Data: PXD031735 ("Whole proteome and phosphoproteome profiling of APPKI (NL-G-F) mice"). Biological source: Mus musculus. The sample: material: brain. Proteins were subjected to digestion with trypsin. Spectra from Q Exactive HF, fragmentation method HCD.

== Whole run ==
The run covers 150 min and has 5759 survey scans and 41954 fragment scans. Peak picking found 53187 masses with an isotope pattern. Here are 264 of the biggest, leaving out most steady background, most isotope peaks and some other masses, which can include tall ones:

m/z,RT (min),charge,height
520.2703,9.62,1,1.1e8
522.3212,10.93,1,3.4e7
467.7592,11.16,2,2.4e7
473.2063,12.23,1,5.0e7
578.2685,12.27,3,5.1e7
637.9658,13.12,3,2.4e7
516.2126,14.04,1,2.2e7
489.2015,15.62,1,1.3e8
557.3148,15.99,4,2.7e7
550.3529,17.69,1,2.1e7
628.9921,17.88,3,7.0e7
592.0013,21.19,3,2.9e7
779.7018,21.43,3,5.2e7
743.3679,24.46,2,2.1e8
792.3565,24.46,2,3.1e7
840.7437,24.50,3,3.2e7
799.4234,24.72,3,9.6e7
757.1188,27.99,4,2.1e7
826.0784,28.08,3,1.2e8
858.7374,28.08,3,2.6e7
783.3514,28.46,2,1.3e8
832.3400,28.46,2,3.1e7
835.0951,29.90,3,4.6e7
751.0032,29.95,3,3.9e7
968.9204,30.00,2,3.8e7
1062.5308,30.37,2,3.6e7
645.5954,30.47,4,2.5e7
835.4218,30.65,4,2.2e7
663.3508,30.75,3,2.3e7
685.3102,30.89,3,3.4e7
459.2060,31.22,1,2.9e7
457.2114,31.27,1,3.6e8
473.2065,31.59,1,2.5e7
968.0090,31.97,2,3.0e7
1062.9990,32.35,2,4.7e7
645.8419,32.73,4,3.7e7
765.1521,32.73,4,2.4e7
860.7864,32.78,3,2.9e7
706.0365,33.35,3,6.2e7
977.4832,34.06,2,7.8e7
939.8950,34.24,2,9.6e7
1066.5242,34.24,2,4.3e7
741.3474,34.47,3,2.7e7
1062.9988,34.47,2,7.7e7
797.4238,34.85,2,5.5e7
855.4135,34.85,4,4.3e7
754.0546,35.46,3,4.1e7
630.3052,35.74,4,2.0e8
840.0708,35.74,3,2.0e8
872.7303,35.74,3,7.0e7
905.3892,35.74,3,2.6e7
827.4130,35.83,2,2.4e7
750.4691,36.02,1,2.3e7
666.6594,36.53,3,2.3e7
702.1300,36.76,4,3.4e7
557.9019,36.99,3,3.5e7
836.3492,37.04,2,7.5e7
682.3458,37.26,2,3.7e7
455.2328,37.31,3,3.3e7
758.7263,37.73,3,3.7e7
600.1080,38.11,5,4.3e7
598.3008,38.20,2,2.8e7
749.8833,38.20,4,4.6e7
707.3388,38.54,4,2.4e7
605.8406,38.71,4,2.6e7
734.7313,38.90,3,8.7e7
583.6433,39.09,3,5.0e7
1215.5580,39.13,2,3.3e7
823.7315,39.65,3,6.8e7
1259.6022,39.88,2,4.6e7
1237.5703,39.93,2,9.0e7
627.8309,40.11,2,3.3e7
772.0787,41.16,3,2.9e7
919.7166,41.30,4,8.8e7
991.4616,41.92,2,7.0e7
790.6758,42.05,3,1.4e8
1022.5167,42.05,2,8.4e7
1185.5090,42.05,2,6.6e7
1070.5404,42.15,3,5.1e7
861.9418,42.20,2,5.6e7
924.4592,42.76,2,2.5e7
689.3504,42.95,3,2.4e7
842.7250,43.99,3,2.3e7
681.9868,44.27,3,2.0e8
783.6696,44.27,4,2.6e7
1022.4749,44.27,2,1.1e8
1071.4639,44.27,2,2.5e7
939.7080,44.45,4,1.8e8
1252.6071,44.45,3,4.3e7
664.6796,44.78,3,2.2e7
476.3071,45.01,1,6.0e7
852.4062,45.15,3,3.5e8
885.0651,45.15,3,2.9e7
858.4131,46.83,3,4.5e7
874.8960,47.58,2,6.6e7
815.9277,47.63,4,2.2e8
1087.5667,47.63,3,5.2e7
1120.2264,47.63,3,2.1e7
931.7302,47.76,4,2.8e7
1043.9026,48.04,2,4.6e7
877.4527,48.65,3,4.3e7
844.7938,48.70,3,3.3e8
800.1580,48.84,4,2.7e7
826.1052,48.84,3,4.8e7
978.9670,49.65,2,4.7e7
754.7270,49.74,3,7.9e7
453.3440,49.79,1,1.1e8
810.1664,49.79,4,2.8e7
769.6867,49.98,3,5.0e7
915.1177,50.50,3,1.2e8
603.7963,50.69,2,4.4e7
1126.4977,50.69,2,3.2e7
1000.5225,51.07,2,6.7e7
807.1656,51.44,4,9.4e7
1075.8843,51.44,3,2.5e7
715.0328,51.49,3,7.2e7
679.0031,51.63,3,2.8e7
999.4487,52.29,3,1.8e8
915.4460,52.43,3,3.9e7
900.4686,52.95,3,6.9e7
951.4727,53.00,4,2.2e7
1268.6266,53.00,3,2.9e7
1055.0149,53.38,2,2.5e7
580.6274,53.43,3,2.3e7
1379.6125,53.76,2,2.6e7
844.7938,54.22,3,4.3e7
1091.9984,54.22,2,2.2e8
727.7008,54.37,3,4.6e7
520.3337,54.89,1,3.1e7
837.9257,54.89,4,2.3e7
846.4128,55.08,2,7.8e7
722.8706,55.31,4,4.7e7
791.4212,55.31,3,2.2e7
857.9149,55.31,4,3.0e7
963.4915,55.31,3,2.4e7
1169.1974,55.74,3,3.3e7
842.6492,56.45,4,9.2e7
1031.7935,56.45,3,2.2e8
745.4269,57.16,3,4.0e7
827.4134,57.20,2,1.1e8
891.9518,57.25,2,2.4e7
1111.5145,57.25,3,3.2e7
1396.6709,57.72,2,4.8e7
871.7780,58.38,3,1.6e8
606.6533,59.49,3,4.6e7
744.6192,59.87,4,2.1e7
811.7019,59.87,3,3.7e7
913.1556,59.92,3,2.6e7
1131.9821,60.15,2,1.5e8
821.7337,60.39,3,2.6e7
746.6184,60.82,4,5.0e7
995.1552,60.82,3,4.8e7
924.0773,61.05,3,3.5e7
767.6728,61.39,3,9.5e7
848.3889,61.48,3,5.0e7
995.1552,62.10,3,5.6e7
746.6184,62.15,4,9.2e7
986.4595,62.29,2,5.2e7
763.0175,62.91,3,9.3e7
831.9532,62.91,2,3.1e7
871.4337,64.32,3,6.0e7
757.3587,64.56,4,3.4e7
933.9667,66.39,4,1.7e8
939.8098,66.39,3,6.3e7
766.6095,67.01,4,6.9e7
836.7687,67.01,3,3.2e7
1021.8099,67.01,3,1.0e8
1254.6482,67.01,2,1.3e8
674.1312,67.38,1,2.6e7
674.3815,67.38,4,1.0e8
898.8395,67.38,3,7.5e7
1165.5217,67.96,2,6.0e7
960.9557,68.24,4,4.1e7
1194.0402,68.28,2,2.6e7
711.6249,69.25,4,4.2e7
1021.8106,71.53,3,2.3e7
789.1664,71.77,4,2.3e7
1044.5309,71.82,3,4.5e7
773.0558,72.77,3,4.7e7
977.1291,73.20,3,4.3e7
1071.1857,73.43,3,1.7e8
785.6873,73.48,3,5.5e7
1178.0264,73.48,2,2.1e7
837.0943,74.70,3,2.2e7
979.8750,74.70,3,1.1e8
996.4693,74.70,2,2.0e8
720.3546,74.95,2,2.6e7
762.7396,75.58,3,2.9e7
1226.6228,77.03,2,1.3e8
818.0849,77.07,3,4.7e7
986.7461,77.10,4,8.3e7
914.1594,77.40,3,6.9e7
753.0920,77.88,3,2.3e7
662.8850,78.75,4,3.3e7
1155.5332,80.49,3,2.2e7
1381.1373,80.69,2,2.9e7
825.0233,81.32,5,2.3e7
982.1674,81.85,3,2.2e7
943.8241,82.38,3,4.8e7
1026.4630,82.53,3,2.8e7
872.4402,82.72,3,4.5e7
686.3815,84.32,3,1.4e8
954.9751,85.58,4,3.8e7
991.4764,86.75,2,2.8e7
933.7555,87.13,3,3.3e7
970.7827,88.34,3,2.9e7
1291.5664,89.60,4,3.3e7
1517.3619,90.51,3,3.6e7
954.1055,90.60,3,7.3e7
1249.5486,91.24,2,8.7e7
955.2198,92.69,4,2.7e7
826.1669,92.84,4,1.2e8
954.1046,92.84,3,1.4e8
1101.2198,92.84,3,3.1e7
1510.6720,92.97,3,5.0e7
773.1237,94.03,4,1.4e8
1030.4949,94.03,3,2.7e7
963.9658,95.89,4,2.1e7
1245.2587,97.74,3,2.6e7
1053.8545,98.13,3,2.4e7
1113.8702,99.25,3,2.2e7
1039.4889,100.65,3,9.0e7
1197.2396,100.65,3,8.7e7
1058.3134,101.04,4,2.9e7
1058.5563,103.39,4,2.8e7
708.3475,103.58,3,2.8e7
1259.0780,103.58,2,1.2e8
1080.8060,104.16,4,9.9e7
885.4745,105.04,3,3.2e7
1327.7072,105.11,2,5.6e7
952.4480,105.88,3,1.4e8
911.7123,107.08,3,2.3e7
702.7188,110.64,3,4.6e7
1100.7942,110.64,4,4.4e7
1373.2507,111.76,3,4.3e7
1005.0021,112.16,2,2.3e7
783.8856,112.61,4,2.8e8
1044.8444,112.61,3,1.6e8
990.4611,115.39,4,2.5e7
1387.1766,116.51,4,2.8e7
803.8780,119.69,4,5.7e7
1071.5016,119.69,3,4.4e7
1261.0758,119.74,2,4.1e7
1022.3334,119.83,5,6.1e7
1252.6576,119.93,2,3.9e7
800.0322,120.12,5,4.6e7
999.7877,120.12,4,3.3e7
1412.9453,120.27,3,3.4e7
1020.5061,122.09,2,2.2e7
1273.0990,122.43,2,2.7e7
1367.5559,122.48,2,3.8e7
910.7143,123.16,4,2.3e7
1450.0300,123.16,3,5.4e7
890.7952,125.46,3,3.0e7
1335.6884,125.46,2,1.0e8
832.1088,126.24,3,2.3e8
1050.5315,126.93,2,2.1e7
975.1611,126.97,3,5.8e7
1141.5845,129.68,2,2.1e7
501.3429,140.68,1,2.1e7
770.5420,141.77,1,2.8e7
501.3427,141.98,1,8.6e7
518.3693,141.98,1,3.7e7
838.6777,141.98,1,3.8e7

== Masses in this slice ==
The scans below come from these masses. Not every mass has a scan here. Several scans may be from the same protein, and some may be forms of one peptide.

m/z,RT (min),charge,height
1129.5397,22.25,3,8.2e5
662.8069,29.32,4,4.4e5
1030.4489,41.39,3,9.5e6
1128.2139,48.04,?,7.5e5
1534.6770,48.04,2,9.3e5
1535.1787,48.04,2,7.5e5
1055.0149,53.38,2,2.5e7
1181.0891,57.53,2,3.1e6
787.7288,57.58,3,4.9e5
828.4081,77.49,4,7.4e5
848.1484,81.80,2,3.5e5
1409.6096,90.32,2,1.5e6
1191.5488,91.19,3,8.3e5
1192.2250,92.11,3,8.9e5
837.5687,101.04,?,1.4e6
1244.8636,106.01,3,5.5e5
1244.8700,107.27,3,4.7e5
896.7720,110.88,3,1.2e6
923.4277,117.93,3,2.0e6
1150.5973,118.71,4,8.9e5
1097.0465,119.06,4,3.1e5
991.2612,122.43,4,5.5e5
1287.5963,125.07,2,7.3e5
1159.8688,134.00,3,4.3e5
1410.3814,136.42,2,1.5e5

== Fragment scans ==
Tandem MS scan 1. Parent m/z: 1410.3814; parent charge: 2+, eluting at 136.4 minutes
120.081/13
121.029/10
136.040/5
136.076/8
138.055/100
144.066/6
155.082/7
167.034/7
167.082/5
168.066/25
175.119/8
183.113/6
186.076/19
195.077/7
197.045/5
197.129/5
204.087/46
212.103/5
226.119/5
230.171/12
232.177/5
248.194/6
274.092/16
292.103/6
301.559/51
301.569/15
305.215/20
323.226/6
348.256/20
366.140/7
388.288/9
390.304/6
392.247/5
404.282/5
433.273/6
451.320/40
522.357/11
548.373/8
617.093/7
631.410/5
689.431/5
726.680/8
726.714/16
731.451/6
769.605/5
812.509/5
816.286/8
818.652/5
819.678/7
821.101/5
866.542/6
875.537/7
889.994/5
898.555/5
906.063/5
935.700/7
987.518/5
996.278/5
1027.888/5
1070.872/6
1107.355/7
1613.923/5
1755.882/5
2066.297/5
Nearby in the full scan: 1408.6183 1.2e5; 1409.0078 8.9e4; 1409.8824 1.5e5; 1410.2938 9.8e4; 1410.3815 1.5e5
Peak assignments: none
Assignment: unknown

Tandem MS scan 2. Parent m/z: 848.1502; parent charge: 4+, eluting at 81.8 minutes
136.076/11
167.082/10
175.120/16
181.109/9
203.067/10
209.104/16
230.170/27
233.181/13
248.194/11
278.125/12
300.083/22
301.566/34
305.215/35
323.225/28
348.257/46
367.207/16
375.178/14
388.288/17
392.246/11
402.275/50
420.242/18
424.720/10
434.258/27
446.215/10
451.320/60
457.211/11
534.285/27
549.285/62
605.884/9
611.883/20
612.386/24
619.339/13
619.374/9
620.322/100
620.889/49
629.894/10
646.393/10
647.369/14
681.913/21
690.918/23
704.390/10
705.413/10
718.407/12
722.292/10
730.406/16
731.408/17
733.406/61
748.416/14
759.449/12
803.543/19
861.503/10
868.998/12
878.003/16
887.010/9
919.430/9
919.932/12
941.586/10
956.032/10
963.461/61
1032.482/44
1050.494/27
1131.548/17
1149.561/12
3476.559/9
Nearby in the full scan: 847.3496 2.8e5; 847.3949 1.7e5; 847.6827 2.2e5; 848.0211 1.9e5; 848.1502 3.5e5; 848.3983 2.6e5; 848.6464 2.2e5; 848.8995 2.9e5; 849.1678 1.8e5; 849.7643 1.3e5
Peak assignments:
| m/z | ion |
|---|---|
| 451.320 | y1 +K(tmtpro) |
| 803.543 | y4 +PVR |
| 402.275 | y4^2+ |
| 434.258 | b1 +(tmtpro)-E |
| 549.285 | b2 +D |
| 620.322 | b3 +A |
| 733.406 | b4 +L |
| 963.461 | b6 +DD |
| 1050.494 | b7 +S |
| 1149.561 | b8 +V |
| 620.889 | y9-98^2+ |
| 704.390 | y10-98^2+ |
| 1032.482 | b7-18 |
| 1131.548 | b8-18 |
| 705.413 | a4 |
| 181.109 | int. HA-28 |
| 203.067 | int. DS |
| 209.104 | int. HA |
| 305.215 | whole tag |
Assignment: (tmtpro)-EDALDDSVSSSS(ph)VHAS(ph)PLASS(ph)PVRK(tmtpro)
Match probability: 20%
Lower-ranked matches: (tmtpro)-EDALDDSVSS(ph)SSVHAS(ph)PLASS(ph)PVRK(tmtpro) - 15%; (tmtpro)-EDALDDSVSSS(ph)SVHAS(ph)PLASS(ph)PVRK(tmtpro) - 15%; (tmtpro)-EDALDDSVS(ph)SSSVHAS(ph)PLASS(ph)PVRK(tmtpro) - 5%; something unlisted - 45%
Protein: E3 SUMO-protein ligase RanBP2 (Ranbp2, Q9ERU9), if the peptide is right

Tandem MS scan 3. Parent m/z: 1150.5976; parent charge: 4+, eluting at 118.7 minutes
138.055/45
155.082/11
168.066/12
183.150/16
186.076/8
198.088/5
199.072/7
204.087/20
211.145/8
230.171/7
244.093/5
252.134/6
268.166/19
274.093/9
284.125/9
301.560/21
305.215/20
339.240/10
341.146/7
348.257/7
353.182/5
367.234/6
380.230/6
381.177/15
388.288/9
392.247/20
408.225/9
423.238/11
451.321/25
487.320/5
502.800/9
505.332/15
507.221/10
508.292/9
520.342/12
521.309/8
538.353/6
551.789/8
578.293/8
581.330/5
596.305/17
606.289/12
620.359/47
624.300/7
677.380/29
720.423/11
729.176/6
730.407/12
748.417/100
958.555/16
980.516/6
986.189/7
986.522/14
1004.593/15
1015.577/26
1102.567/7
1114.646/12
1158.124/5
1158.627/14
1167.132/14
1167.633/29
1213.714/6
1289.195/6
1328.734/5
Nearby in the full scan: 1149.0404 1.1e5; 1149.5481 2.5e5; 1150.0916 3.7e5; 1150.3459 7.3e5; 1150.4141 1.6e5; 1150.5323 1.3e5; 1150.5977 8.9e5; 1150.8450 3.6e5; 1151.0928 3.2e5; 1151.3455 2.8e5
Peak assignments:
| m/z | ion |
|---|---|
| 451.321 | y1 +K(tmtpro) |
| 1102.567 | y6 |
| 551.789 | y6^2+ |
| 392.247 | b1 +(tmtpro)-S |
| 505.332 | b2 +L |
| 620.359 | b3 +D |
| 677.380 | b4 +G |
| 748.417 | b5 +A |
| 958.555 | b7 +PI |
| 1015.577 | b8 +G |
| 1114.646 | b9 +V |
| 1213.714 | b10 +V |
| 1328.734 | b11 +D |
| 520.342 | y2-98 |
| 1004.593 | y6-98 |
| 502.800 | y6-98^2+ |
| 1167.132 | y19-98^2+ |
| 487.320 | b2-18 |
| 730.407 | b5-18 |
| 720.423 | a5 |
| 155.082 | int. PG |
| 183.150 | int. PI-28 |
| 211.145 | int. PI |
| 244.093 | int. DQ |
| 252.134 | int. PPG |
| 268.166 | int. PIG |
| 284.125 | int. PGE |
| 341.146 | int. DGAP |
| 367.234 | int. PIGV |
| 381.177 | int. PPGE |
| 408.225 | int. PGPGV |
| 521.309 | int. PGPGVI |
| 581.330 | int. PIGVVD |
| 305.215 | whole tag |
| 1167.633 | y19-98^2+ iso1 |
Assignment: (tmtpro)-SLDGAPIGVVDQSPPGEGSVPGPGVISYTTIQDGRRDS(ph)K(tmtpro) via the M+2 peak
Match probability: 85%
Lower-ranked matches: something unlisted - 15%
Protein: Band 4.1-like protein 2 (Epb41l2, O70318)

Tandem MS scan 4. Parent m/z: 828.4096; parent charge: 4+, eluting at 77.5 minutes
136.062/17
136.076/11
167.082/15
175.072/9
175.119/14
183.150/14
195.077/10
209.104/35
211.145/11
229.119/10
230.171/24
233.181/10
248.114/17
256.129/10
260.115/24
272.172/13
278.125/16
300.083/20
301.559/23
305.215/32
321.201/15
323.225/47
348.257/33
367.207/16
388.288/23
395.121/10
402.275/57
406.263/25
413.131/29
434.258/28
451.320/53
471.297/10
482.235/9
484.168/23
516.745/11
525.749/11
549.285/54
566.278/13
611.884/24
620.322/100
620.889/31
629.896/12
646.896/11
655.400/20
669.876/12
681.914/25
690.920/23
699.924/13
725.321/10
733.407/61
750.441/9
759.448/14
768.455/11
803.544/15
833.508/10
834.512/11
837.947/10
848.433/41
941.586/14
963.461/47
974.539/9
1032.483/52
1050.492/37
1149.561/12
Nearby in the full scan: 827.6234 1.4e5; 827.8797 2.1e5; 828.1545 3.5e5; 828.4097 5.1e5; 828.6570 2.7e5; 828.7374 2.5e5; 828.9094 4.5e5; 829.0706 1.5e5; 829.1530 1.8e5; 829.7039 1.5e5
Peak assignments:
| m/z | ion |
|---|---|
| 451.320 | y1 +K(tmtpro) |
| 803.544 | y4 +PVR |
| 402.275 | y4^2+ |
| 669.876 | y9^2+ |
| 434.258 | b1 +(tmtpro)-E |
| 549.285 | b2 +D |
| 620.322 | b3 +A |
| 733.407 | b4 +L |
| 848.433 | b5 +D |
| 963.461 | b6 +D |
| 1050.492 | b7 +S |
| 1149.561 | b8 +V |
| 620.889 | y9-98^2+ |
| 699.924 | y11-98^2+ |
| 768.455 | y12-98^2+ |
| 1032.483 | b7-18 |
| 406.263 | a1 |
| 175.072 | int. SS |
| 183.150 | int. PL-28 |
| 209.104 | int. HA |
| 211.145 | int. PL |
| 229.119 | int. LD |
| 256.129 | int. ASP |
| 305.215 | whole tag |
Assignment: (tmtpro)-EDALDDSVSSSS(ph)VHASPLASS(ph)PVRK(tmtpro) via the M+1 peak
Match probability: 15%
Lower-ranked matches: (tmtpro)-EDALDDSVSSSS(ph)VHAS(ph)PLASSPVRK(tmtpro) via the M+1 peak - 15%; (tmtpro)-EDALDDSVSSS(ph)SVHASPLASS(ph)PVRK(tmtpro) via the M+1 peak - 10%; (tmtpro)-EDALDDSVSSS(ph)SVHAS(ph)PLASSPVRK(tmtpro) via the M+1 peak - 10%; something unlisted - 50%
Protein: E3 SUMO-protein ligase RanBP2 (Ranbp2, Q9ERU9), if the peptide is right

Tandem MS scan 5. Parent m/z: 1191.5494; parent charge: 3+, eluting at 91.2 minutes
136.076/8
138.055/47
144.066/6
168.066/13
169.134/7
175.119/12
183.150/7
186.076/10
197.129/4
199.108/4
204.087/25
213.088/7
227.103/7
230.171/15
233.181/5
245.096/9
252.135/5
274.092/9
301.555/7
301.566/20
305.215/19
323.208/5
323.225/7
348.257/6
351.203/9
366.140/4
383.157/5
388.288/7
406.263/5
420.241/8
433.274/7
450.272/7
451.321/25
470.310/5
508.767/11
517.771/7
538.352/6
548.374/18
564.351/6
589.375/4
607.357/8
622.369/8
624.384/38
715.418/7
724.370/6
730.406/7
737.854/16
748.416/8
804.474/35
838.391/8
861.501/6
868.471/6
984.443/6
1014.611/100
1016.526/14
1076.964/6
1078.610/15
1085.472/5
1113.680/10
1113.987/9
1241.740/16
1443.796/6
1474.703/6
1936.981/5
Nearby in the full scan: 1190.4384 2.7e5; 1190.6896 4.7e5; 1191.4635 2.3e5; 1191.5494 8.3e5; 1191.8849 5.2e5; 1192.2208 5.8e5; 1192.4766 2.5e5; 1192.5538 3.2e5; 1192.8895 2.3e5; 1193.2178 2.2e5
Peak assignments:
| m/z | ion |
|---|---|
| 175.119 | y1 +R |
| 470.310 | y4 +PVV |
| 624.384 | y6 +PG |
| 868.471 | y8 +PM(ox) |
| 1078.610 | y10 +PL |
| 433.274 | b1 +(tmtpro)-Q |
| 589.375 | b2 +R |
| 607.357 | y6-17 |
| 804.474 | y8-64 |
| 1014.611 | y10-64 |
| 1113.680 | y11-64 |
| 1241.740 | y13-64 |
| 1443.796 | y15-64 |
| 1936.981 | y20-64 |
| 715.418 | b4-98 |
| 1016.526 | b6-98 |
| 508.767 | b6-98^2+ |
| 1474.703 | b10-98 |
| 737.854 | b10-98^2+ |
| 838.391 | b13-98^2+ |
| 984.443 | b15-98^2+ |
| 1085.472 | b17-98^2+ |
| 1113.987 | b18-98^2+ |
| 252.135 | int. PGP |
| 351.203 | int. PGPV |
| 450.272 | int. PGPVV |
| 136.076 | Imm-Y |
| 305.215 | whole tag |
Assignment: (tmtpro)-QRGS(ph)WDSQQDGSGYESDGAVPLPM(ox)PGPVVR
Match probability: 90%
Lower-ranked matches: (tmtpro)-QRGSWDS(ph)QQDGSGYESDGAVPLPM(ox)PGPVVR - 10%
Protein: Rho GTPase-activating protein 39 (Arhgap39, P59281)

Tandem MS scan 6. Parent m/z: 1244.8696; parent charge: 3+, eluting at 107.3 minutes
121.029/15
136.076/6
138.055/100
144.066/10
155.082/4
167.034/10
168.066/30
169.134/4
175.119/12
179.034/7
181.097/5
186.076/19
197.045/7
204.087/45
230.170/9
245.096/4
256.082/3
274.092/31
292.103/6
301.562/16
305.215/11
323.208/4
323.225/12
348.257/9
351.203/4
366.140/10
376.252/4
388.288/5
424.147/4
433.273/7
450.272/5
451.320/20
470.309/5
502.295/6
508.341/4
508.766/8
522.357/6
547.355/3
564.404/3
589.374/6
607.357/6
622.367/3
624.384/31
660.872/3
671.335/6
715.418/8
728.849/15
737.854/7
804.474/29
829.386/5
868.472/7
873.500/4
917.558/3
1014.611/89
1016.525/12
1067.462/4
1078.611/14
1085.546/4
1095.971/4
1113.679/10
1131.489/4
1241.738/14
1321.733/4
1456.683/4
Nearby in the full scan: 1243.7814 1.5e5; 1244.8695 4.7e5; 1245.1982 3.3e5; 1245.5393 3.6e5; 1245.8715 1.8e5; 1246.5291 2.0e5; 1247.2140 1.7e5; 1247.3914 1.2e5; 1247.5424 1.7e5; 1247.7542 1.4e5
Peak assignments:
| m/z | ion |
|---|---|
| 175.119 | y1 +R |
| 470.309 | y4 +PVV |
| 624.384 | y6 +PG |
| 868.472 | y8 +PM(ox) |
| 1078.611 | y10 +PL |
| 433.273 | b1 +(tmtpro)-Q |
| 589.374 | b2 +R |
| 607.357 | y6-17 |
| 804.474 | y8-64 |
| 917.558 | y9-64 |
| 1014.611 | y10-64 |
| 1113.679 | y11-64 |
| 1241.738 | y13-64 |
| 715.418 | b4-98 |
| 1016.525 | b6-98 |
| 508.766 | b6-98^2+ |
| 737.854 | b10-98^2+ |
| 136.076 | Imm-Y |
| 305.215 | whole tag |
Assignment: (tmtpro)-QRGS(ph)WDSQQDGS(ph)GYES(ph)DGAVPLPM(ox)PGPVVR
Match probability: 35%
Lower-ranked matches: (tmtpro)-QRGS(ph)WDSQQDGSGY(ph)ES(ph)DGAVPLPM(ox)PGPVVR - 30%; (tmtpro)-QRGS(ph)WDSQQDGS(ph)GY(ph)ESDGAVPLPM(ox)PGPVVR - 20%; something unlisted - 15%
Protein: Rho GTPase-activating protein 39 (Arhgap39, P59281)

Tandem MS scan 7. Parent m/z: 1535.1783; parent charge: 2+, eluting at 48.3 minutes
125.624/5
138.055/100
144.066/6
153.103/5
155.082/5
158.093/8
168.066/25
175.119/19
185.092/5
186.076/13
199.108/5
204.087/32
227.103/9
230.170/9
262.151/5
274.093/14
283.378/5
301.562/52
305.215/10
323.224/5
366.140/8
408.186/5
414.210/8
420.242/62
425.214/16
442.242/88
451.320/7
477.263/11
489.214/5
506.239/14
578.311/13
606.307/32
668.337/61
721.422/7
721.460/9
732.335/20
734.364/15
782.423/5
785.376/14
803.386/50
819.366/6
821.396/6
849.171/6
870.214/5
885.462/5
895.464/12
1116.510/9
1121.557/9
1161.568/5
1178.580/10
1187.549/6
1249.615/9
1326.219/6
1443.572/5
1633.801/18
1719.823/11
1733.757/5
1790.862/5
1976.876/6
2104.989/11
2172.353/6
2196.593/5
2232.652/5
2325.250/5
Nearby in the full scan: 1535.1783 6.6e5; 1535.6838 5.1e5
Peak assignments:
| m/z | ion |
|---|---|
| 175.119 | y1 +R |
| 262.151 | y2 +S |
| 506.239 | y4 +PM(ox) |
| 732.335 | y6 +PE |
| 420.242 | b1 +(tmtpro)-D |
| 477.263 | b2 +G |
| 606.307 | b3 +E |
| 734.364 | b4 +Q |
| 821.396 | b5 +S |
| 158.093 | y1-17 |
| 442.242 | y4-64 |
| 489.214 | y4-17 |
| 668.337 | y6-64 |
| 895.464 | y8-64 |
| 1121.557 | y10-64 |
| 1178.580 | y11-64 |
| 1249.615 | y12-64 |
| 1719.823 | y17-64 |
| 1790.862 | y18-64 |
| 803.386 | b5-18 |
| 1116.510 | b8-98 |
| 1187.549 | b9-98 |
| 578.311 | a3 |
| 305.215 | whole tag |
Assignment: (tmtpro)-DGEQSPS(ph)EASPSAQAGPENIPEPM(ox)SR via the M+1 peak
Match probability: 55%
Lower-ranked matches: (tmtpro)-DGEQS(ph)PSEASPSAQAGPENIPEPM(ox)SR via the M+1 peak - 20%; (tmtpro)-DGEQSPSEAS(ph)PSAQAGPENIPEPM(ox)SR via the M+1 peak - 10%; something unlisted - 15%
Protein: Trafficking protein particle complex subunit 12 (Trappc12, Q8K2L8)

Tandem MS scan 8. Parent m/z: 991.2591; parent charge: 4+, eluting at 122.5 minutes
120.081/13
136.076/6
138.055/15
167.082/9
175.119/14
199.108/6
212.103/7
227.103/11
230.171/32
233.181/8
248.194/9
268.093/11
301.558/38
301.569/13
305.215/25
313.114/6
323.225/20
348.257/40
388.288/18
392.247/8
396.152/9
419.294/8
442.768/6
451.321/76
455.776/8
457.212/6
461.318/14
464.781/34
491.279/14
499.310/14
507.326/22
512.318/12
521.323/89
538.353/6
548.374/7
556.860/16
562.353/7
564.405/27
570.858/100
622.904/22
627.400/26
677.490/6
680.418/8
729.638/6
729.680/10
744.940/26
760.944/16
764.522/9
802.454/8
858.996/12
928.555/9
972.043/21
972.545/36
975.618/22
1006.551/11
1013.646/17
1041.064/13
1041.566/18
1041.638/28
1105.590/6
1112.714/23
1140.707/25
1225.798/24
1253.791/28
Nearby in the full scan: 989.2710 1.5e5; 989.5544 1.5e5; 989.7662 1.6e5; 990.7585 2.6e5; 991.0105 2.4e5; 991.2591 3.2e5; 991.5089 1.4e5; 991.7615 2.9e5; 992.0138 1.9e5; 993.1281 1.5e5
Peak assignments:
| m/z | ion |
|---|---|
| 451.321 | y1 +K(tmtpro) |
| 564.405 | y2 +L |
| 677.490 | y3 +L |
| 764.522 | y4 +S |
| 975.618 | y6 +PN |
| 622.904 | y8^2+ +RI |
| 680.418 | y9^2+ +D |
| 744.940 | y10^2+ +E |
| 802.454 | y11^2+ +D |
| 858.996 | y12^2+ +I |
| 972.043 | y14^2+ +PE |
| 461.318 | b1 +(tmtpro)-R |
| 928.555 | b6 |
| 464.781 | b6^2+ |
| 1041.638 | b7 +L |
| 521.323 | b7^2+ |
| 1140.707 | b8 +V |
| 570.858 | b8^2+ |
| 1253.791 | b9 +L |
| 627.400 | b9^2+ |
| 1006.551 | y15-98^2+ |
| 455.776 | b6-18^2+ |
| 512.318 | b7-18^2+ |
| 1013.646 | a7 |
| 1112.714 | a8 |
| 1225.798 | a9 |
| 199.108 | int. PT |
| 212.103 | int. PN |
| 227.103 | int. PE |
| 305.215 | whole tag |
| 972.545 | y14^2+ iso1 |
Assignment: (tmtpro)-RPTPATLVLTSDQS(ph)S(ph)PEIDEDRIPNSLLK(tmtpro) via the M+1 peak
Match probability: 50%
Lower-ranked matches: (tmtpro)-RPTPATLVLTS(ph)DQSS(ph)PEIDEDRIPNSLLK(tmtpro) via the M+1 peak - 35%; (tmtpro)-RPTPATLVLT(ph)SDQSS(ph)PEIDEDRIPNSLLK(tmtpro) via the M+1 peak - 10%
Protein: Protein phosphatase 1 regulatory subunit 1A (Ppp1r1a, Q9ERT9)

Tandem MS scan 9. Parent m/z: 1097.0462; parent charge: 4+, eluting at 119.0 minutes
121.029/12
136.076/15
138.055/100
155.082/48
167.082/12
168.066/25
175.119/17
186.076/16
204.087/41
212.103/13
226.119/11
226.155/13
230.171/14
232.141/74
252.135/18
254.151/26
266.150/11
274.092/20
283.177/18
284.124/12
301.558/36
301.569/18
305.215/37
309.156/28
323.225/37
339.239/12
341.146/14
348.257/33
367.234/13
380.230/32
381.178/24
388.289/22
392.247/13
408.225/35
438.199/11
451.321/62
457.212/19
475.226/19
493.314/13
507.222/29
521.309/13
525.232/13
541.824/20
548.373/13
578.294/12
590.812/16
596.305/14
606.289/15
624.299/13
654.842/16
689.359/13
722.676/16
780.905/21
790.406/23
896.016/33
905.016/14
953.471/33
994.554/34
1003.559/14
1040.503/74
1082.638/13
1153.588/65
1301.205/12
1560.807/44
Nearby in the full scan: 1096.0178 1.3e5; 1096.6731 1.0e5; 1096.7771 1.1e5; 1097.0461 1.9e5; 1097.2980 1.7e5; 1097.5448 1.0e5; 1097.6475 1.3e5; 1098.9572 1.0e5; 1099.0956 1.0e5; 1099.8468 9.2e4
Peak assignments:
| m/z | ion |
|---|---|
| 175.119 | y1 +R |
| 232.141 | y2 +G |
| 475.226 | y4 +QD |
| 689.359 | y6 +TI |
| 790.406 | y7 +T |
| 953.471 | y8 +Y |
| 1040.503 | y9 +S |
| 1153.588 | y10 +I |
| 1560.807 | y15 |
| 780.905 | y15^2+ |
| 457.212 | y4-18 |
| 493.314 | b6-98^2+ |
| 590.812 | b7-18^2+ |
| 654.842 | b9-18^2+ |
| 905.016 | b15-98^2+ |
| 212.103 | int. GPG |
| 226.119 | int. GAP |
| 252.135 | int. PPG |
| 254.151 | int. VPG |
| 284.124 | int. PGE |
| 309.156 | int. PGPG |
| 341.146 | int. DGAP |
| 367.234 | int. PIGV |
| 381.178 | int. PPGE |
| 408.225 | int. PGPGV |
| 438.199 | int. PPGEG |
| 521.309 | int. PGPGVI |
| 525.232 | int. PPGEGS |
| 136.076 | Imm-Y |
| 305.215 | whole tag |
Assignment: (tmtpro)-RVSRS(ph)LDGAPIGVVDQS(ph)PPGEGSVPGPGVISYTTIQDGR
Match probability: 35%
Lower-ranked matches: (tmtpro)-RVS(ph)RSLDGAPIGVVDQS(ph)PPGEGSVPGPGVISYTTIQDGR - 35%; (tmtpro)-RVS(ph)RS(ph)LDGAPIGVVDQSPPGEGSVPGPGVISYTTIQDGR - 5%; (tmtpro)-RVSRS(ph)LDGAPIGVVDQSPPGEGS(ph)VPGPGVISYTTIQDGR - 5%; something unlisted - 20%
Protein: Band 4.1-like protein 2 (Epb41l2, O70318), if the peptide is right

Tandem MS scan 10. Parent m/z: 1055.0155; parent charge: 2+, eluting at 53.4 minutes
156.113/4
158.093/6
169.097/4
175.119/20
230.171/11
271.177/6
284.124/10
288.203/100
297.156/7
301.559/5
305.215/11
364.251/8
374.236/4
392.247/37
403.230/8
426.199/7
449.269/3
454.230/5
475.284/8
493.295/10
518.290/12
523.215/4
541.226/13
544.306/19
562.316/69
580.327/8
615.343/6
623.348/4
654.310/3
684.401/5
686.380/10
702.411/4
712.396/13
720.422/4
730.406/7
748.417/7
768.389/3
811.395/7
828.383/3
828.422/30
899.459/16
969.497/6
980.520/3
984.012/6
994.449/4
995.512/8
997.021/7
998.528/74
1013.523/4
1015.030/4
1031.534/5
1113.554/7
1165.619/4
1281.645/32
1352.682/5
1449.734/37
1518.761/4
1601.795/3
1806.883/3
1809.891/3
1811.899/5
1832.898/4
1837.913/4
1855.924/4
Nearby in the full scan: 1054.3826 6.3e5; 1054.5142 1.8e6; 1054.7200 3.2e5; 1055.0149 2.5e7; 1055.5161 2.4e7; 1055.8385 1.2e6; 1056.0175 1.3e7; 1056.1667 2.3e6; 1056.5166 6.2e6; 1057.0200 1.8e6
Peak assignments:
| m/z | ion |
|---|---|
| 175.119 | y1 +R |
| 288.203 | y2 +L |
| 403.230 | y3 +D |
| 828.422 | y7 |
| 899.459 | y8 +A |
| 998.528 | y9 +V |
| 1113.554 | y10 +D |
| 1281.645 | y12 +PA |
| 1352.682 | y13 +A |
| 1449.734 | y14 +P |
| 392.247 | b1 +(tmtpro)-S |
| 493.295 | b2 +T |
| 828.383 | b5 +S(ph)PA |
| 158.093 | y1-17 |
| 271.177 | y2-17 |
| 811.395 | y7-17 |
| 980.520 | y9-18 |
| 1518.761 | y15-98 |
| 475.284 | b2-18 |
| 562.316 | b3-98 |
| 730.406 | b5-98 |
| 1013.523 | b8-98 |
| 364.251 | a1 |
| 169.097 | int. PA |
| 284.124 | int. PAD |
| 297.156 | int. PAQ |
| 426.199 | int. PAQE |
| 454.230 | int. PADVA |
| 541.226 | int. PAQED |
| 654.310 | int. PAQEDL |
| 305.215 | whole tag |
Assignment: (tmtpro)-STS(ph)PAPADVAPAQEDLR
Match probability: 99%
Protein: Ras GTPase-activating protein-binding protein 1 (G3bp1, P97855)

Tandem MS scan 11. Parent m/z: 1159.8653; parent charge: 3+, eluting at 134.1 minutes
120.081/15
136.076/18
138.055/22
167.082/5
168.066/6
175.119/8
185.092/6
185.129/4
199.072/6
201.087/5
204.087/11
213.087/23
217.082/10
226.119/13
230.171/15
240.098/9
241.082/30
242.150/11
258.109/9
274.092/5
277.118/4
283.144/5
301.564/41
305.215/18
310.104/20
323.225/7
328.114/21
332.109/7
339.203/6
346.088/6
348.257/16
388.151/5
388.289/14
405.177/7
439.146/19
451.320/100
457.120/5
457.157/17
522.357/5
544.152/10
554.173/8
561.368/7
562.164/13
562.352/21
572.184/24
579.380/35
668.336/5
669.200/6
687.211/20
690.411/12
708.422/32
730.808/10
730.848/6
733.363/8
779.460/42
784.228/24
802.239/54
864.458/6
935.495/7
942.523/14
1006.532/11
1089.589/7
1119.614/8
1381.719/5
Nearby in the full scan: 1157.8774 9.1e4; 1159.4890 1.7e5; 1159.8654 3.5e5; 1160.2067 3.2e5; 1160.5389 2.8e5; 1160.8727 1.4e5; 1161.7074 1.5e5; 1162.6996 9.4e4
Peak assignments:
| m/z | ion |
|---|---|
| 451.320 | y1 +K(tmtpro) |
| 579.380 | y2 +Q |
| 708.422 | y3 +E |
| 779.460 | y4 +A |
| 942.523 | y5 +Y |
| 1089.589 | y6 +F |
| 561.368 | y2-18 |
| 562.352 | y2-17 |
| 690.411 | y3-18 |
| 241.082 | b2-18 |
| 328.114 | b3-98 |
| 457.157 | b4-98 |
| 572.184 | b5-98 |
| 687.211 | b6-98 |
| 802.239 | b7-98 |
| 185.129 | int. LA |
| 201.087 | int. AE |
| 226.119 | int. PQ |
| 240.098 | int. QE-18 |
| 242.150 | int. QL |
| 258.109 | int. QE |
| 277.118 | int. EF |
| 339.203 | int. IPQ |
| 346.088 | int. DDD |
| 405.177 | int. QEF |
| 120.081 | Imm-F |
| 136.076 | Imm-Y |
| 305.215 | whole tag |
Assignment: (ac)-SES(ph)EDDDIPQLSSHTLAALQEFYAEQK(tmtpro)
Match probability: 50%
Lower-ranked matches: (ac)-S(ph)ESEDDDIPQLSSHTLAALQEFYAEQK(tmtpro) - 35%
Protein: EEF1A lysine methyltransferase 1 (Eef1akmt1, Q9CY45)

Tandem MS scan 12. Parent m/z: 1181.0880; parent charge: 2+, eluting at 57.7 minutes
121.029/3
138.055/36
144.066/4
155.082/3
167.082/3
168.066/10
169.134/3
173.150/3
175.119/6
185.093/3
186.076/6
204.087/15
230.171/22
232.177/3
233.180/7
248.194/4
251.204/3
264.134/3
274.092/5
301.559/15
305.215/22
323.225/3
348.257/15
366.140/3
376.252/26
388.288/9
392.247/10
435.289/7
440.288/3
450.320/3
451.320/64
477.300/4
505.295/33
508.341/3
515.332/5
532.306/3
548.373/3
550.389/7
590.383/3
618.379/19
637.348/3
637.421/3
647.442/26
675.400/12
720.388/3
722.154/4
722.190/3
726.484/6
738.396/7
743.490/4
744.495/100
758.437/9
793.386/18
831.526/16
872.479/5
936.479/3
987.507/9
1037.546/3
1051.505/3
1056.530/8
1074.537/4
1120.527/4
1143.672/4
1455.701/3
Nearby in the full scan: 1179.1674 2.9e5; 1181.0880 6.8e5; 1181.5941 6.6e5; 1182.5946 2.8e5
Peak assignments:
| m/z | ion |
|---|---|
| 451.320 | y1 +K(tmtpro) |
| 550.389 | y2 +V |
| 647.442 | y3 +P |
| 744.495 | y4 +P |
| 831.526 | y5 +S |
| 1143.672 | y8 +PSQ |
| 376.252 | b1 +(tmtpro)-A |
| 505.295 | b2 +E |
| 618.379 | b3 +L |
| 675.400 | b4 +G |
| 936.479 | b6 +M(ox)N |
| 1051.505 | b7 +D |
| 726.484 | y4-18 |
| 758.437 | b5-64 |
| 872.479 | b6-64 |
| 987.507 | b7-64 |
| 1120.527 | b8-98 |
| 348.257 | a1 |
| 477.300 | a2 |
| 590.383 | a3 |
| 167.082 | int. PS-18 |
| 185.093 | int. PS |
| 305.215 | whole tag |
Assignment: (tmtpro)-AELGM(ox)NDS(ph)PSQSPPVK(tmtpro)
Match probability: 99%
Protein: Acetyl-coenzyme A synthetase, cytoplasmic (Acss2, Q9QXG4)

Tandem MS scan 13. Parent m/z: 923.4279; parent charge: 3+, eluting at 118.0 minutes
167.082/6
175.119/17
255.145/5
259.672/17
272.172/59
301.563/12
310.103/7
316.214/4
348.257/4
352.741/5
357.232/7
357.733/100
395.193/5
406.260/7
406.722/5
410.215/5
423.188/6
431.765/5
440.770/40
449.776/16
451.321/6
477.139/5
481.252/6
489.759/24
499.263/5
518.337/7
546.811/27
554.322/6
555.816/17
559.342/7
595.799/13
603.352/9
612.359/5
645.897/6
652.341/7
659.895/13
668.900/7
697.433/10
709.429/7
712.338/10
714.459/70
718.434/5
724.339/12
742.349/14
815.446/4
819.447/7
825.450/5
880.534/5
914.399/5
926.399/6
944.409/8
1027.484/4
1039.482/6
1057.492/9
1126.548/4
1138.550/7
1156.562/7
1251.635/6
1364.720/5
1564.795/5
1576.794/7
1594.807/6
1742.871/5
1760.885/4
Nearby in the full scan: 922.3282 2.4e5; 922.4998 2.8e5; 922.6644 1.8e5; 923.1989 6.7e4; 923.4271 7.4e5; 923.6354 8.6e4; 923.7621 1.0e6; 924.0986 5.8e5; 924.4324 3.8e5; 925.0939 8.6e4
Peak assignments: none
Assignment: no confident match

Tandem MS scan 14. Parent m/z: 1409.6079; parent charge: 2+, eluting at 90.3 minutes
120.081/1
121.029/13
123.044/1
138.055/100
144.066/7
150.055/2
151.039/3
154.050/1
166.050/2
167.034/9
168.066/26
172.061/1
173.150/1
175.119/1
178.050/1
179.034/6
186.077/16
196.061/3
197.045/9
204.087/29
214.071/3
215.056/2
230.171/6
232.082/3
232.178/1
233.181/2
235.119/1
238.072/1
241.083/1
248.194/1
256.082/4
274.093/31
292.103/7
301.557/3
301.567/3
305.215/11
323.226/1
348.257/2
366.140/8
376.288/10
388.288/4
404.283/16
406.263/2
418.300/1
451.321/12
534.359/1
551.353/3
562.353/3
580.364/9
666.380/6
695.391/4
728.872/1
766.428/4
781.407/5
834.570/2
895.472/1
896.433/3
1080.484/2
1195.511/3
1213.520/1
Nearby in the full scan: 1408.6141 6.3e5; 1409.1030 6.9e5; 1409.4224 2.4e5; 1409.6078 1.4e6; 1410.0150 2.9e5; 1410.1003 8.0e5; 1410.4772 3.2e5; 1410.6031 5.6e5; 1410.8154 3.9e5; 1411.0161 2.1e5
Peak assignments:
| m/z | ion |
|---|---|
| 451.321 | y1 +K(tmtpro) |
| 580.364 | y2 +E |
| 695.391 | y3 +D |
| 766.428 | y4 +A |
| 895.472 | y5 +E |
| 404.283 | b1 +(tmtpro)-V |
| 551.353 | b2 +F |
| 666.380 | b3 +D |
| 781.407 | b4 +D |
| 896.433 | b5 +D |
| 562.353 | y2-18 |
| 1080.484 | b7-98 |
| 1195.511 | b8-98 |
| 376.288 | a1 |
| 120.081 | Imm-F |
| 305.215 | whole tag |
Assignment: (tmtpro)-VFDDDS(ph)DDIEEEEEADEK(tmtpro) via the M+1 peak
Match probability: 99%
Protein: 17S U2 SnRNP complex component HTATSF1 (Htatsf1, Q8BGC0)

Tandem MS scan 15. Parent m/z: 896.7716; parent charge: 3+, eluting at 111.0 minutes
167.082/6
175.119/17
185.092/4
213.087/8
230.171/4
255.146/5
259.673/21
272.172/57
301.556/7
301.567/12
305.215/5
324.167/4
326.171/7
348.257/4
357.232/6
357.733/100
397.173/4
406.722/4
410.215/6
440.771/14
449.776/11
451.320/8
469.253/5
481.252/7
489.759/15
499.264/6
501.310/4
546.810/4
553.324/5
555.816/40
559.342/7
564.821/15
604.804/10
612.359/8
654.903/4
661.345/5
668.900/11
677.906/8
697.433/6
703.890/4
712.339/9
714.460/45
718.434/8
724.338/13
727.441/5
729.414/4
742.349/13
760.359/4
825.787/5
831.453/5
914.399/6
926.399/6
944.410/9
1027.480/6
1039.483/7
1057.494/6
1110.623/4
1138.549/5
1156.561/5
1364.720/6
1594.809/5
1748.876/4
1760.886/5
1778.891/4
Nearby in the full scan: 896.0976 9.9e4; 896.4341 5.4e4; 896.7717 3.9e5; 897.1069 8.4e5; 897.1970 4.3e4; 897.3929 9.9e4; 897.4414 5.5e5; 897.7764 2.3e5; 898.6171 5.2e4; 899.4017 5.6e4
Peak assignments:
| m/z | ion |
|---|---|
| 175.119 | y1 +R |
| 272.172 | y2 +P |
| 259.673 | b2^2+ +(tmtpro)-GR |
| 406.722 | b4^2+ +LT(ph) |
| 604.804 | b8^2+ |
| 661.345 | b9^2+ +I |
| 255.146 | y2-17 |
| 499.264 | y5-98 |
| 742.349 | y7-98 |
| 944.410 | y9-98 |
| 1057.494 | y10-98 |
| 1156.561 | y11-98 |
| 1594.809 | y15-98 |
| 1778.891 | y17-98 |
| 501.310 | b2-17 |
| 714.460 | b4-98 |
| 357.733 | b4-98^2+ |
| 449.776 | b6-98^2+ |
| 489.759 | b6-18^2+ |
| 1110.623 | b8-98 |
| 555.816 | b8-98^2+ |
| 612.359 | b9-98^2+ |
| 668.900 | b10-98^2+ |
| 718.434 | b11-98^2+ |
| 167.082 | int. PS-18 |
| 185.092 | int. PS |
| 213.087 | int. PD |
| 326.171 | int. PDI |
| 397.173 | int. PSPD |
| 305.215 | whole tag |
Assignment: (tmtpro)-GRLT(ph)PSPDIIVLSDNEASS(ph)PR
Match probability: 95%
Protein: Transcriptional repressor p66-beta (Gatad2b, Q8VHR5)

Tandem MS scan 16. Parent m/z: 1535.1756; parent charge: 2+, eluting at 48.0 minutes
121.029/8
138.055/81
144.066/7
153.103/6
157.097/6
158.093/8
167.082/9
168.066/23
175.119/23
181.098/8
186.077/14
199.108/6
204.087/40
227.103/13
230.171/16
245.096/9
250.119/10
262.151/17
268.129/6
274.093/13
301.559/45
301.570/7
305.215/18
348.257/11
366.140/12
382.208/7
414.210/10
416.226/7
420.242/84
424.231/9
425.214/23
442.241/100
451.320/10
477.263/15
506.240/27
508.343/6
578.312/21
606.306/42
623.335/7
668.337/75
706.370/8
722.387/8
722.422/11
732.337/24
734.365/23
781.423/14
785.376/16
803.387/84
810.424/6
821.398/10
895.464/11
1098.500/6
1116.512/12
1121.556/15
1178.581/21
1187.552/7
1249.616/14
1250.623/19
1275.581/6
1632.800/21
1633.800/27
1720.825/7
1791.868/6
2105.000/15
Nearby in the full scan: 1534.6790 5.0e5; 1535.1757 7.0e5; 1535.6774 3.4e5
Peak assignments:
| m/z | ion |
|---|---|
| 175.119 | y1 +R |
| 262.151 | y2 +S |
| 506.240 | y4 +PM(ox) |
| 732.337 | y6 +PE |
| 420.242 | b1 +(tmtpro)-D |
| 477.263 | b2 +G |
| 606.306 | b3 +E |
| 734.365 | b4 +Q |
| 821.398 | b5 +S |
| 158.093 | y1-17 |
| 442.241 | y4-64 |
| 668.337 | y6-64 |
| 781.423 | y7-64 |
| 895.464 | y8-64 |
| 1121.556 | y10-64 |
| 1178.581 | y11-64 |
| 1249.616 | y12-64 |
| 1632.800 | y16-64 |
| 803.387 | b5-18 |
| 1116.512 | b8-98 |
| 1187.552 | b9-98 |
| 578.312 | a3 |
| 706.370 | a4 |
| 305.215 | whole tag |
| 1250.623 | y12-64 iso1 |
| 1633.800 | y16-64 iso1 |
Assignment: (tmtpro)-DGEQSPS(ph)EASPSAQAGPENIPEPM(ox)SR via the M+1 peak
Match probability: 40%
Lower-ranked matches: (tmtpro)-DGEQSPS(ph)EASPSAQAGPEN(deam)IPEPM(ox)SR - 20%; (tmtpro)-DGEQS(ph)PSEASPSAQAGPENIPEPM(ox)SR via the M+1 peak - 15%; (tmtpro)-DGEQSPS(ph)EASPSAQ(deam)AGPENIPEPM(ox)SR - 5%; something unlisted - 20%
Protein: Trafficking protein particle complex subunit 12 (Trappc12, Q8K2L8), if the peptide is right

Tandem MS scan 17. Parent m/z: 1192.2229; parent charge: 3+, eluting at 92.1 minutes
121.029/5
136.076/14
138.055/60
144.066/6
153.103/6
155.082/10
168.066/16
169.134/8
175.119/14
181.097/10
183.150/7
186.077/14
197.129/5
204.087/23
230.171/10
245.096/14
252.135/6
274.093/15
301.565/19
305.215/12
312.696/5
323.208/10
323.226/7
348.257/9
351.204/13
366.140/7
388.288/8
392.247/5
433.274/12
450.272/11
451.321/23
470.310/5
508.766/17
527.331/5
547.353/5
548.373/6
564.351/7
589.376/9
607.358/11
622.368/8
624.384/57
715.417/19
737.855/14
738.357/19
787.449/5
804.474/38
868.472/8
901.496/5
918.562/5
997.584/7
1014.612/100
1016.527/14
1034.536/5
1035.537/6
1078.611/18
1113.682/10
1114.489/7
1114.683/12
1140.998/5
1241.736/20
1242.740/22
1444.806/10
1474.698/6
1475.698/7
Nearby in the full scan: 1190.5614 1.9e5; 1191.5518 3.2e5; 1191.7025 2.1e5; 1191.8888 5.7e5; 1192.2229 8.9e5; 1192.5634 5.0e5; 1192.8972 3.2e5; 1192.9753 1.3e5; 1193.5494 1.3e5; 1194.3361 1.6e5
Peak assignments:
| m/z | ion |
|---|---|
| 175.119 | y1 +R |
| 470.310 | y4 +PVV |
| 527.331 | y5 +G |
| 624.384 | y6 +P |
| 312.696 | y6^2+ |
| 868.472 | y8 +PM(ox) |
| 1078.611 | y10 +PL |
| 433.274 | b1 +(tmtpro)-Q |
| 589.376 | b2 +R |
| 607.358 | y6-17 |
| 804.474 | y8-64 |
| 1014.612 | y10-64 |
| 1113.682 | y11-64 |
| 1241.736 | y13-64 |
| 715.417 | b4-98 |
| 901.496 | b5-98 |
| 1016.527 | b6-98 |
| 508.766 | b6-98^2+ |
| 1474.698 | b10-98 |
| 737.855 | b10-98^2+ |
| 252.135 | int. PGP |
| 351.204 | int. PGPV |
| 450.272 | int. PGPVV |
| 136.076 | Imm-Y |
| 305.215 | whole tag |
| 738.357 | b10-98^2+ iso1 |
| 1114.683 | y11-64 iso1 |
| 1242.740 | y13-64 iso1 |
| 1475.698 | b10-98 iso1 |
Assignment: (tmtpro)-QRGS(ph)WDSQQDGSGYESDGAVPLPM(ox)PGPVVR via the M+2 peak
Match probability: 85%
Lower-ranked matches: something unlisted - 15%
Protein: Rho GTPase-activating protein 39 (Arhgap39, P59281)

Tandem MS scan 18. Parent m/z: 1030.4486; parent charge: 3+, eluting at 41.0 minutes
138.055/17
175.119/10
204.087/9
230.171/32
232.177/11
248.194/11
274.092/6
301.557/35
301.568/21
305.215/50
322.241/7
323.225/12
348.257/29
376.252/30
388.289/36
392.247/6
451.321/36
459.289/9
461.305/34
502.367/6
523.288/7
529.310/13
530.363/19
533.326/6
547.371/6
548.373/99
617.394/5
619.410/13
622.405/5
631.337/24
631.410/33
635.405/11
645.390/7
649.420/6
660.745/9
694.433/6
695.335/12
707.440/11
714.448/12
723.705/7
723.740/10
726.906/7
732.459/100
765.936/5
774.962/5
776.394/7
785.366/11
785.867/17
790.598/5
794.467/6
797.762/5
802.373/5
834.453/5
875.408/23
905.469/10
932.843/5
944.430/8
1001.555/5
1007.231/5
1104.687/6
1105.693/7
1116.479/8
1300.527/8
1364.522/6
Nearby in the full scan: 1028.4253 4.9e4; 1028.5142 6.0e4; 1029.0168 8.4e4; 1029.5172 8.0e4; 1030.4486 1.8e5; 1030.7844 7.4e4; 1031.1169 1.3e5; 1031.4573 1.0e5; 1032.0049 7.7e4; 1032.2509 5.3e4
Peak assignments: none
Assignment: no reliable match

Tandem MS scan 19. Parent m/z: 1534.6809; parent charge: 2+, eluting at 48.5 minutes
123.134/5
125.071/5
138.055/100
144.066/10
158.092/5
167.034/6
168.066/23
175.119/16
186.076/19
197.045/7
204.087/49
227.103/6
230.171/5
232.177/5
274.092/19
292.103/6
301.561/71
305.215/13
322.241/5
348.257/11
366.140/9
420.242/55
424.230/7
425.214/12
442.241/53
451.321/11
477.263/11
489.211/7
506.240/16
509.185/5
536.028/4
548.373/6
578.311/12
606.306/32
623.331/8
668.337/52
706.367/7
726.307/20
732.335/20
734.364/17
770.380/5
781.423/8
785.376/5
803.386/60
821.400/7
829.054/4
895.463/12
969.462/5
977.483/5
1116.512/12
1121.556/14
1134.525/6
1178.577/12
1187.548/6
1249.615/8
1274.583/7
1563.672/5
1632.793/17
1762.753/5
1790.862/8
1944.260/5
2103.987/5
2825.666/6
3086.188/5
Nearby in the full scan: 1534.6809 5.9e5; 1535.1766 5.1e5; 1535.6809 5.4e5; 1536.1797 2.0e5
Peak assignments:
| m/z | ion |
|---|---|
| 175.119 | y1 +R |
| 506.240 | y4 +PM(ox)S |
| 732.335 | y6 +PE |
| 420.242 | b1 +(tmtpro)-D |
| 477.263 | b2 +G |
| 606.306 | b3 +E |
| 734.364 | b4 +Q |
| 821.400 | b5 +S |
| 1134.525 | b8 +PSE |
| 158.092 | y1-17 |
| 442.241 | y4-64 |
| 489.211 | y4-17 |
| 668.337 | y6-64 |
| 781.423 | y7-64 |
| 895.463 | y8-64 |
| 1121.556 | y10-64 |
| 1178.577 | y11-64 |
| 1249.615 | y12-64 |
| 1632.793 | y16-64 |
| 803.386 | b5-18 |
| 1116.512 | b8-18 |
| 1187.548 | b9-18 |
| 1274.583 | b10-98 |
| 578.311 | a3 |
| 706.367 | a4 |
| 305.215 | whole tag |
Assignment: (tmtpro)-DGEQSPSEAS(ph)PSAQAGPENIPEPM(ox)SR
Match probability: 65%
Lower-ranked matches: (tmtpro)-DGEQSPS(ph)EASPSAQAGPENIPEPM(ox)SR - 10%; (tmtpro)-DGEQSPSEASPS(ph)AQAGPENIPEPM(ox)SR - 5%; something unlisted - 20%
Protein: Trafficking protein particle complex subunit 12 (Trappc12, Q8K2L8)

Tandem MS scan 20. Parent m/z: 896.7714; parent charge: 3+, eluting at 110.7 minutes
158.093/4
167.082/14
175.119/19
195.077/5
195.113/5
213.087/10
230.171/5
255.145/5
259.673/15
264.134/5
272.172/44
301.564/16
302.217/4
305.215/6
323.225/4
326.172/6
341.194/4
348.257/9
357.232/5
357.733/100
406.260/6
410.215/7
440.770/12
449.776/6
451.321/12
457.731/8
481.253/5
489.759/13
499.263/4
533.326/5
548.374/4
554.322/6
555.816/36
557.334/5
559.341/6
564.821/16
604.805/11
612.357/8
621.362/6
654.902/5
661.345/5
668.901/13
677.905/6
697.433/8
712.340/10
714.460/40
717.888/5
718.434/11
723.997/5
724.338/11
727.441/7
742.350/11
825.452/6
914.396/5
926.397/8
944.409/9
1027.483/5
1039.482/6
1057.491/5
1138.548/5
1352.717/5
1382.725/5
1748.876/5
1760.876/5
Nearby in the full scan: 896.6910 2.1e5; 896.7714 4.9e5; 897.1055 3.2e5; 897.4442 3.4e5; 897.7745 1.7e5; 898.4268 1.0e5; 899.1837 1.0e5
The same precursor as scan 15 and at about the same time. Recurring here: that scan's b2^2+, b8^2+, b9^2+, y1 and y2.
Peak assignments:
| m/z | ion |
|---|---|
| 175.119 | y1 +R |
| 272.172 | y2 +P |
| 259.673 | b2^2+ +(tmtpro)-GR |
| 604.805 | b8^2+ |
| 661.345 | b9^2+ +I |
| 717.888 | b10^2+ +I |
| 158.093 | y1-17 |
| 255.145 | y2-17 |
| 341.194 | y3-98 |
| 499.263 | y5-98 |
| 742.350 | y7-98 |
| 944.409 | y9-98 |
| 1057.491 | y10-98 |
| 1382.725 | y13-98 |
| 714.460 | b4-98 |
| 357.733 | b4-98^2+ |
| 406.260 | b5-98^2+ |
| 449.776 | b6-98^2+ |
| 489.759 | b6-18^2+ |
| 555.816 | b8-98^2+ |
| 612.357 | b9-98^2+ |
| 668.901 | b10-98^2+ |
| 718.434 | b11-98^2+ |
| 213.087 | int. PD |
| 326.172 | int. PDI |
| 305.215 | whole tag |
Assignment: (tmtpro)-GRLT(ph)PSPDIIVLSDNEASS(ph)PR
Match probability: 95%
Protein: Transcriptional repressor p66-beta (Gatad2b, Q8VHR5)

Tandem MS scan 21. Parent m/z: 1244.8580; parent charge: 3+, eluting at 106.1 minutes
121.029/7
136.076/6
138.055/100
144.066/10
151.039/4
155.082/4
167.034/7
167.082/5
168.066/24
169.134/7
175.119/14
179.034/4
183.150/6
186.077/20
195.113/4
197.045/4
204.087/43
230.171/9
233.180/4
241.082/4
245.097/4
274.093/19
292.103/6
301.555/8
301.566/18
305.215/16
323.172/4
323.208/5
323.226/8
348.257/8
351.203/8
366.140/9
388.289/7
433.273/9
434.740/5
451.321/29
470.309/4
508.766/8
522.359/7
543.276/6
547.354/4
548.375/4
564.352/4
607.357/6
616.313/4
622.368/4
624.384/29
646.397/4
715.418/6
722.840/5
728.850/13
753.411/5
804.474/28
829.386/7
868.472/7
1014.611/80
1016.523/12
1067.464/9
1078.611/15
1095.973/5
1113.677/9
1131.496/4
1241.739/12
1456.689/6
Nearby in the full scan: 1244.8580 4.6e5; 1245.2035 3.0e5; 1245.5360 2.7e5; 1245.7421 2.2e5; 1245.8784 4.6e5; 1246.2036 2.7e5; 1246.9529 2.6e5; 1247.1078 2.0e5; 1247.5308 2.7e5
Peak assignments:
| m/z | ion |
|---|---|
| 175.119 | y1 +R |
| 470.309 | y4 +PVV |
| 624.384 | y6 +PG |
| 868.472 | y8 +PM(ox) |
| 434.740 | y8^2+ |
| 1078.611 | y10 +PL |
| 433.273 | b1 +(tmtpro)-Q |
| 646.397 | b3 +RG |
| 607.357 | y6-17 |
| 804.474 | y8-64 |
| 1014.611 | y10-64 |
| 1113.677 | y11-64 |
| 1241.739 | y13-64 |
| 715.418 | b4-98 |
| 1016.523 | b6-98 |
| 508.766 | b6-98^2+ |
| 616.313 | b8-98^2+ |
| 136.076 | Imm-Y |
| 305.215 | whole tag |
Assignment: (tmtpro)-QRGS(ph)WDSQQDGS(ph)GYES(ph)DGAVPLPM(ox)PGPVVR
Match probability: 35%
Lower-ranked matches: (tmtpro)-QRGS(ph)WDSQQDGSGY(ph)ES(ph)DGAVPLPM(ox)PGPVVR - 25%; (tmtpro)-QRGS(ph)WDSQQDGS(ph)GY(ph)ESDGAVPLPM(ox)PGPVVR - 15%; (tmtpro)-QRGS(ph)WDS(ph)QQDGSGYES(ph)DGAVPLPM(ox)PGPVVR - 5%; something unlisted - 20%
Protein: Rho GTPase-activating protein 39 (Arhgap39, P59281), if the peptide is right

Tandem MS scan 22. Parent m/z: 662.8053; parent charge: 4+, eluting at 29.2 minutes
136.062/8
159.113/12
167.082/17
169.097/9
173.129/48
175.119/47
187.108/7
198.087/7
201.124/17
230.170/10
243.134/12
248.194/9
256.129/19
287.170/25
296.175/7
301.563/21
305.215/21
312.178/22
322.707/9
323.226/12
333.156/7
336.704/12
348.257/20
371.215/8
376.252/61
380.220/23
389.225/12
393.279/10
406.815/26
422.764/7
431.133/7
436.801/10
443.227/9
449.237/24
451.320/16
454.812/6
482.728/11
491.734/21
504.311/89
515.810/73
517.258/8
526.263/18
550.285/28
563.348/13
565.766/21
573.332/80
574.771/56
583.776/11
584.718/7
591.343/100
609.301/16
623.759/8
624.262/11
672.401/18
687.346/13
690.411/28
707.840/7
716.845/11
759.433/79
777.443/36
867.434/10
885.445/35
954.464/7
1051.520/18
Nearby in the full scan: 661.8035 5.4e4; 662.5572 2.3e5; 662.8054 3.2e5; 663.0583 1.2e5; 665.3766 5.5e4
Peak assignments:
| m/z | ion |
|---|---|
| 175.119 | y1 +R |
| 312.178 | y2 +H |
| 449.237 | y3 +H |
| 550.285 | y4 +T |
| 687.346 | y5 +H |
| 885.445 | y7 +PT |
| 443.227 | y7^2+ |
| 624.262 | y16^3+ |
| 376.252 | b1 +(tmtpro)-A |
| 504.311 | b2 +Q |
| 591.343 | b3 +S |
| 690.411 | b4 +V |
| 777.443 | b5 +S |
| 867.434 | y7-18 |
| 954.464 | y8-98 |
| 1051.520 | y9-98 |
| 526.263 | y9-98^2+ |
| 573.332 | b3-18 |
| 672.401 | b4-18 |
| 759.433 | b5-18 |
| 348.257 | a1 |
| 563.348 | a3 |
| 159.113 | int. SV-28 |
| 169.097 | int. AP |
| 173.129 | int. SL-28 |
| 187.108 | int. SV |
| 201.124 | int. SL |
| 243.134 | int. LE |
| 256.129 | int. SAP |
| 305.215 | whole tag |
Assignment: (tmtpro)-AQSVSLEGSAPS(ph)PS(ph)PTHTHHR via the M+1 peak
Match probability: 85%
Lower-ranked matches: (tmtpro)-AQSVSLEGS(ph)APSPS(ph)PTHTHHR via the M+1 peak - 15%
Protein: RAS guanyl-releasing protein 2 (Rasgrp2, Q9QUG9)

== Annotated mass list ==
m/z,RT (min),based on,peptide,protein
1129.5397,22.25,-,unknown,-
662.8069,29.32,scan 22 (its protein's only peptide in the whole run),(tmtpro)-AQSVSLEGSAPS(ph)PS(ph)PTHTHHR via the M+1 peak (site uncertain),Rasgrp2 (rests on one peptide)
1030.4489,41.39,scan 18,unknown,-
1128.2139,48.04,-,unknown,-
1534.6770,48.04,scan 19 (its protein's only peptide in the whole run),(tmtpro)-DGEQSPSEAS(ph)PSAQAGPENIPEPM(ox)SR (site uncertain),Trappc12 (rests on one peptide)
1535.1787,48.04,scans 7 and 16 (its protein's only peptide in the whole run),(tmtpro)-DGEQSPS(ph)EASPSAQAGPENIPEPM(ox)SR via the M+1 peak (site uncertain),Trappc12 (rests on one peptide)
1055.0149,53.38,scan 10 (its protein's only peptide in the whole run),(tmtpro)-STS(ph)PAPADVAPAQEDLR,G3bp1 (rests on one peptide)
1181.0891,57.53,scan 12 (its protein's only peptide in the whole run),(tmtpro)-AELGM(ox)NDS(ph)PSQSPPVK(tmtpro),Acss2 (rests on one peptide)
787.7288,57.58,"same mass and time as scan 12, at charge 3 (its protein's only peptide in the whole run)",(tmtpro)-AELGM(ox)NDS(ph)PSQSPPVK(tmtpro),Acss2 (rests on one peptide)
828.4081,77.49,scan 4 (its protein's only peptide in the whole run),(tmtpro)-EDALDDSVSSSS(ph)VHASPLASS(ph)PVRK(tmtpro) via the M+1 peak (only a guess),"Ranbp2, if the peptide is right (rests on one peptide)"
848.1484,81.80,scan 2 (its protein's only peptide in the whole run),(tmtpro)-EDALDDSVSSSS(ph)VHAS(ph)PLASS(ph)PVRK(tmtpro) (only a guess),"Ranbp2, if the peptide is right (rests on one peptide)"
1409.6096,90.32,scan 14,(tmtpro)-VFDDDS(ph)DDIEEEEEADEK(tmtpro) via the M+1 peak,Htatsf1
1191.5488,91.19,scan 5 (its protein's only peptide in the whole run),(tmtpro)-QRGS(ph)WDSQQDGSGYESDGAVPLPM(ox)PGPVVR (site uncertain),Arhgap39 (rests on one peptide)
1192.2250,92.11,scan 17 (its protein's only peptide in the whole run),(tmtpro)-QRGS(ph)WDSQQDGSGYESDGAVPLPM(ox)PGPVVR via the M+2 peak,Arhgap39 (rests on one peptide)
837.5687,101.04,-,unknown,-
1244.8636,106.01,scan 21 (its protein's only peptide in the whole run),(tmtpro)-QRGS(ph)WDSQQDGS(ph)GYES(ph)DGAVPLPM(ox)PGPVVR (only a guess),"Arhgap39, if the peptide is right (rests on one peptide)"
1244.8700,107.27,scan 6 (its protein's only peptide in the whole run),(tmtpro)-QRGS(ph)WDSQQDGS(ph)GYES(ph)DGAVPLPM(ox)PGPVVR (site uncertain),Arhgap39 (rests on one peptide)
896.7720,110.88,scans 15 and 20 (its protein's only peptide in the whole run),(tmtpro)-GRLT(ph)PSPDIIVLSDNEASS(ph)PR,Gatad2b (rests on one peptide)
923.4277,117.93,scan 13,unknown,-
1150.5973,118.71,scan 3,(tmtpro)-SLDGAPIGVVDQSPPGEGSVPGPGVISYTTIQDGRRDS(ph)K(tmtpro) via the M+2 peak,Epb41l2
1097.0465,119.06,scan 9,(tmtpro)-RVSRS(ph)LDGAPIGVVDQS(ph)PPGEGSVPGPGVISYTTIQDGR (only a guess),"Epb41l2, if the peptide is right"
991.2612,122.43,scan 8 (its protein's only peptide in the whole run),(tmtpro)-RPTPATLVLTSDQS(ph)S(ph)PEIDEDRIPNSLLK(tmtpro) via the M+1 peak (site uncertain),Ppp1r1a (rests on one peptide)
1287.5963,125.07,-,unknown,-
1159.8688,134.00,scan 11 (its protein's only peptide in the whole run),(ac)-SES(ph)EDDDIPQLSSHTLAALQEFYAEQK(tmtpro) (site uncertain),Eef1akmt1 (rests on one peptide)
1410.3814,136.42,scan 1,unknown,-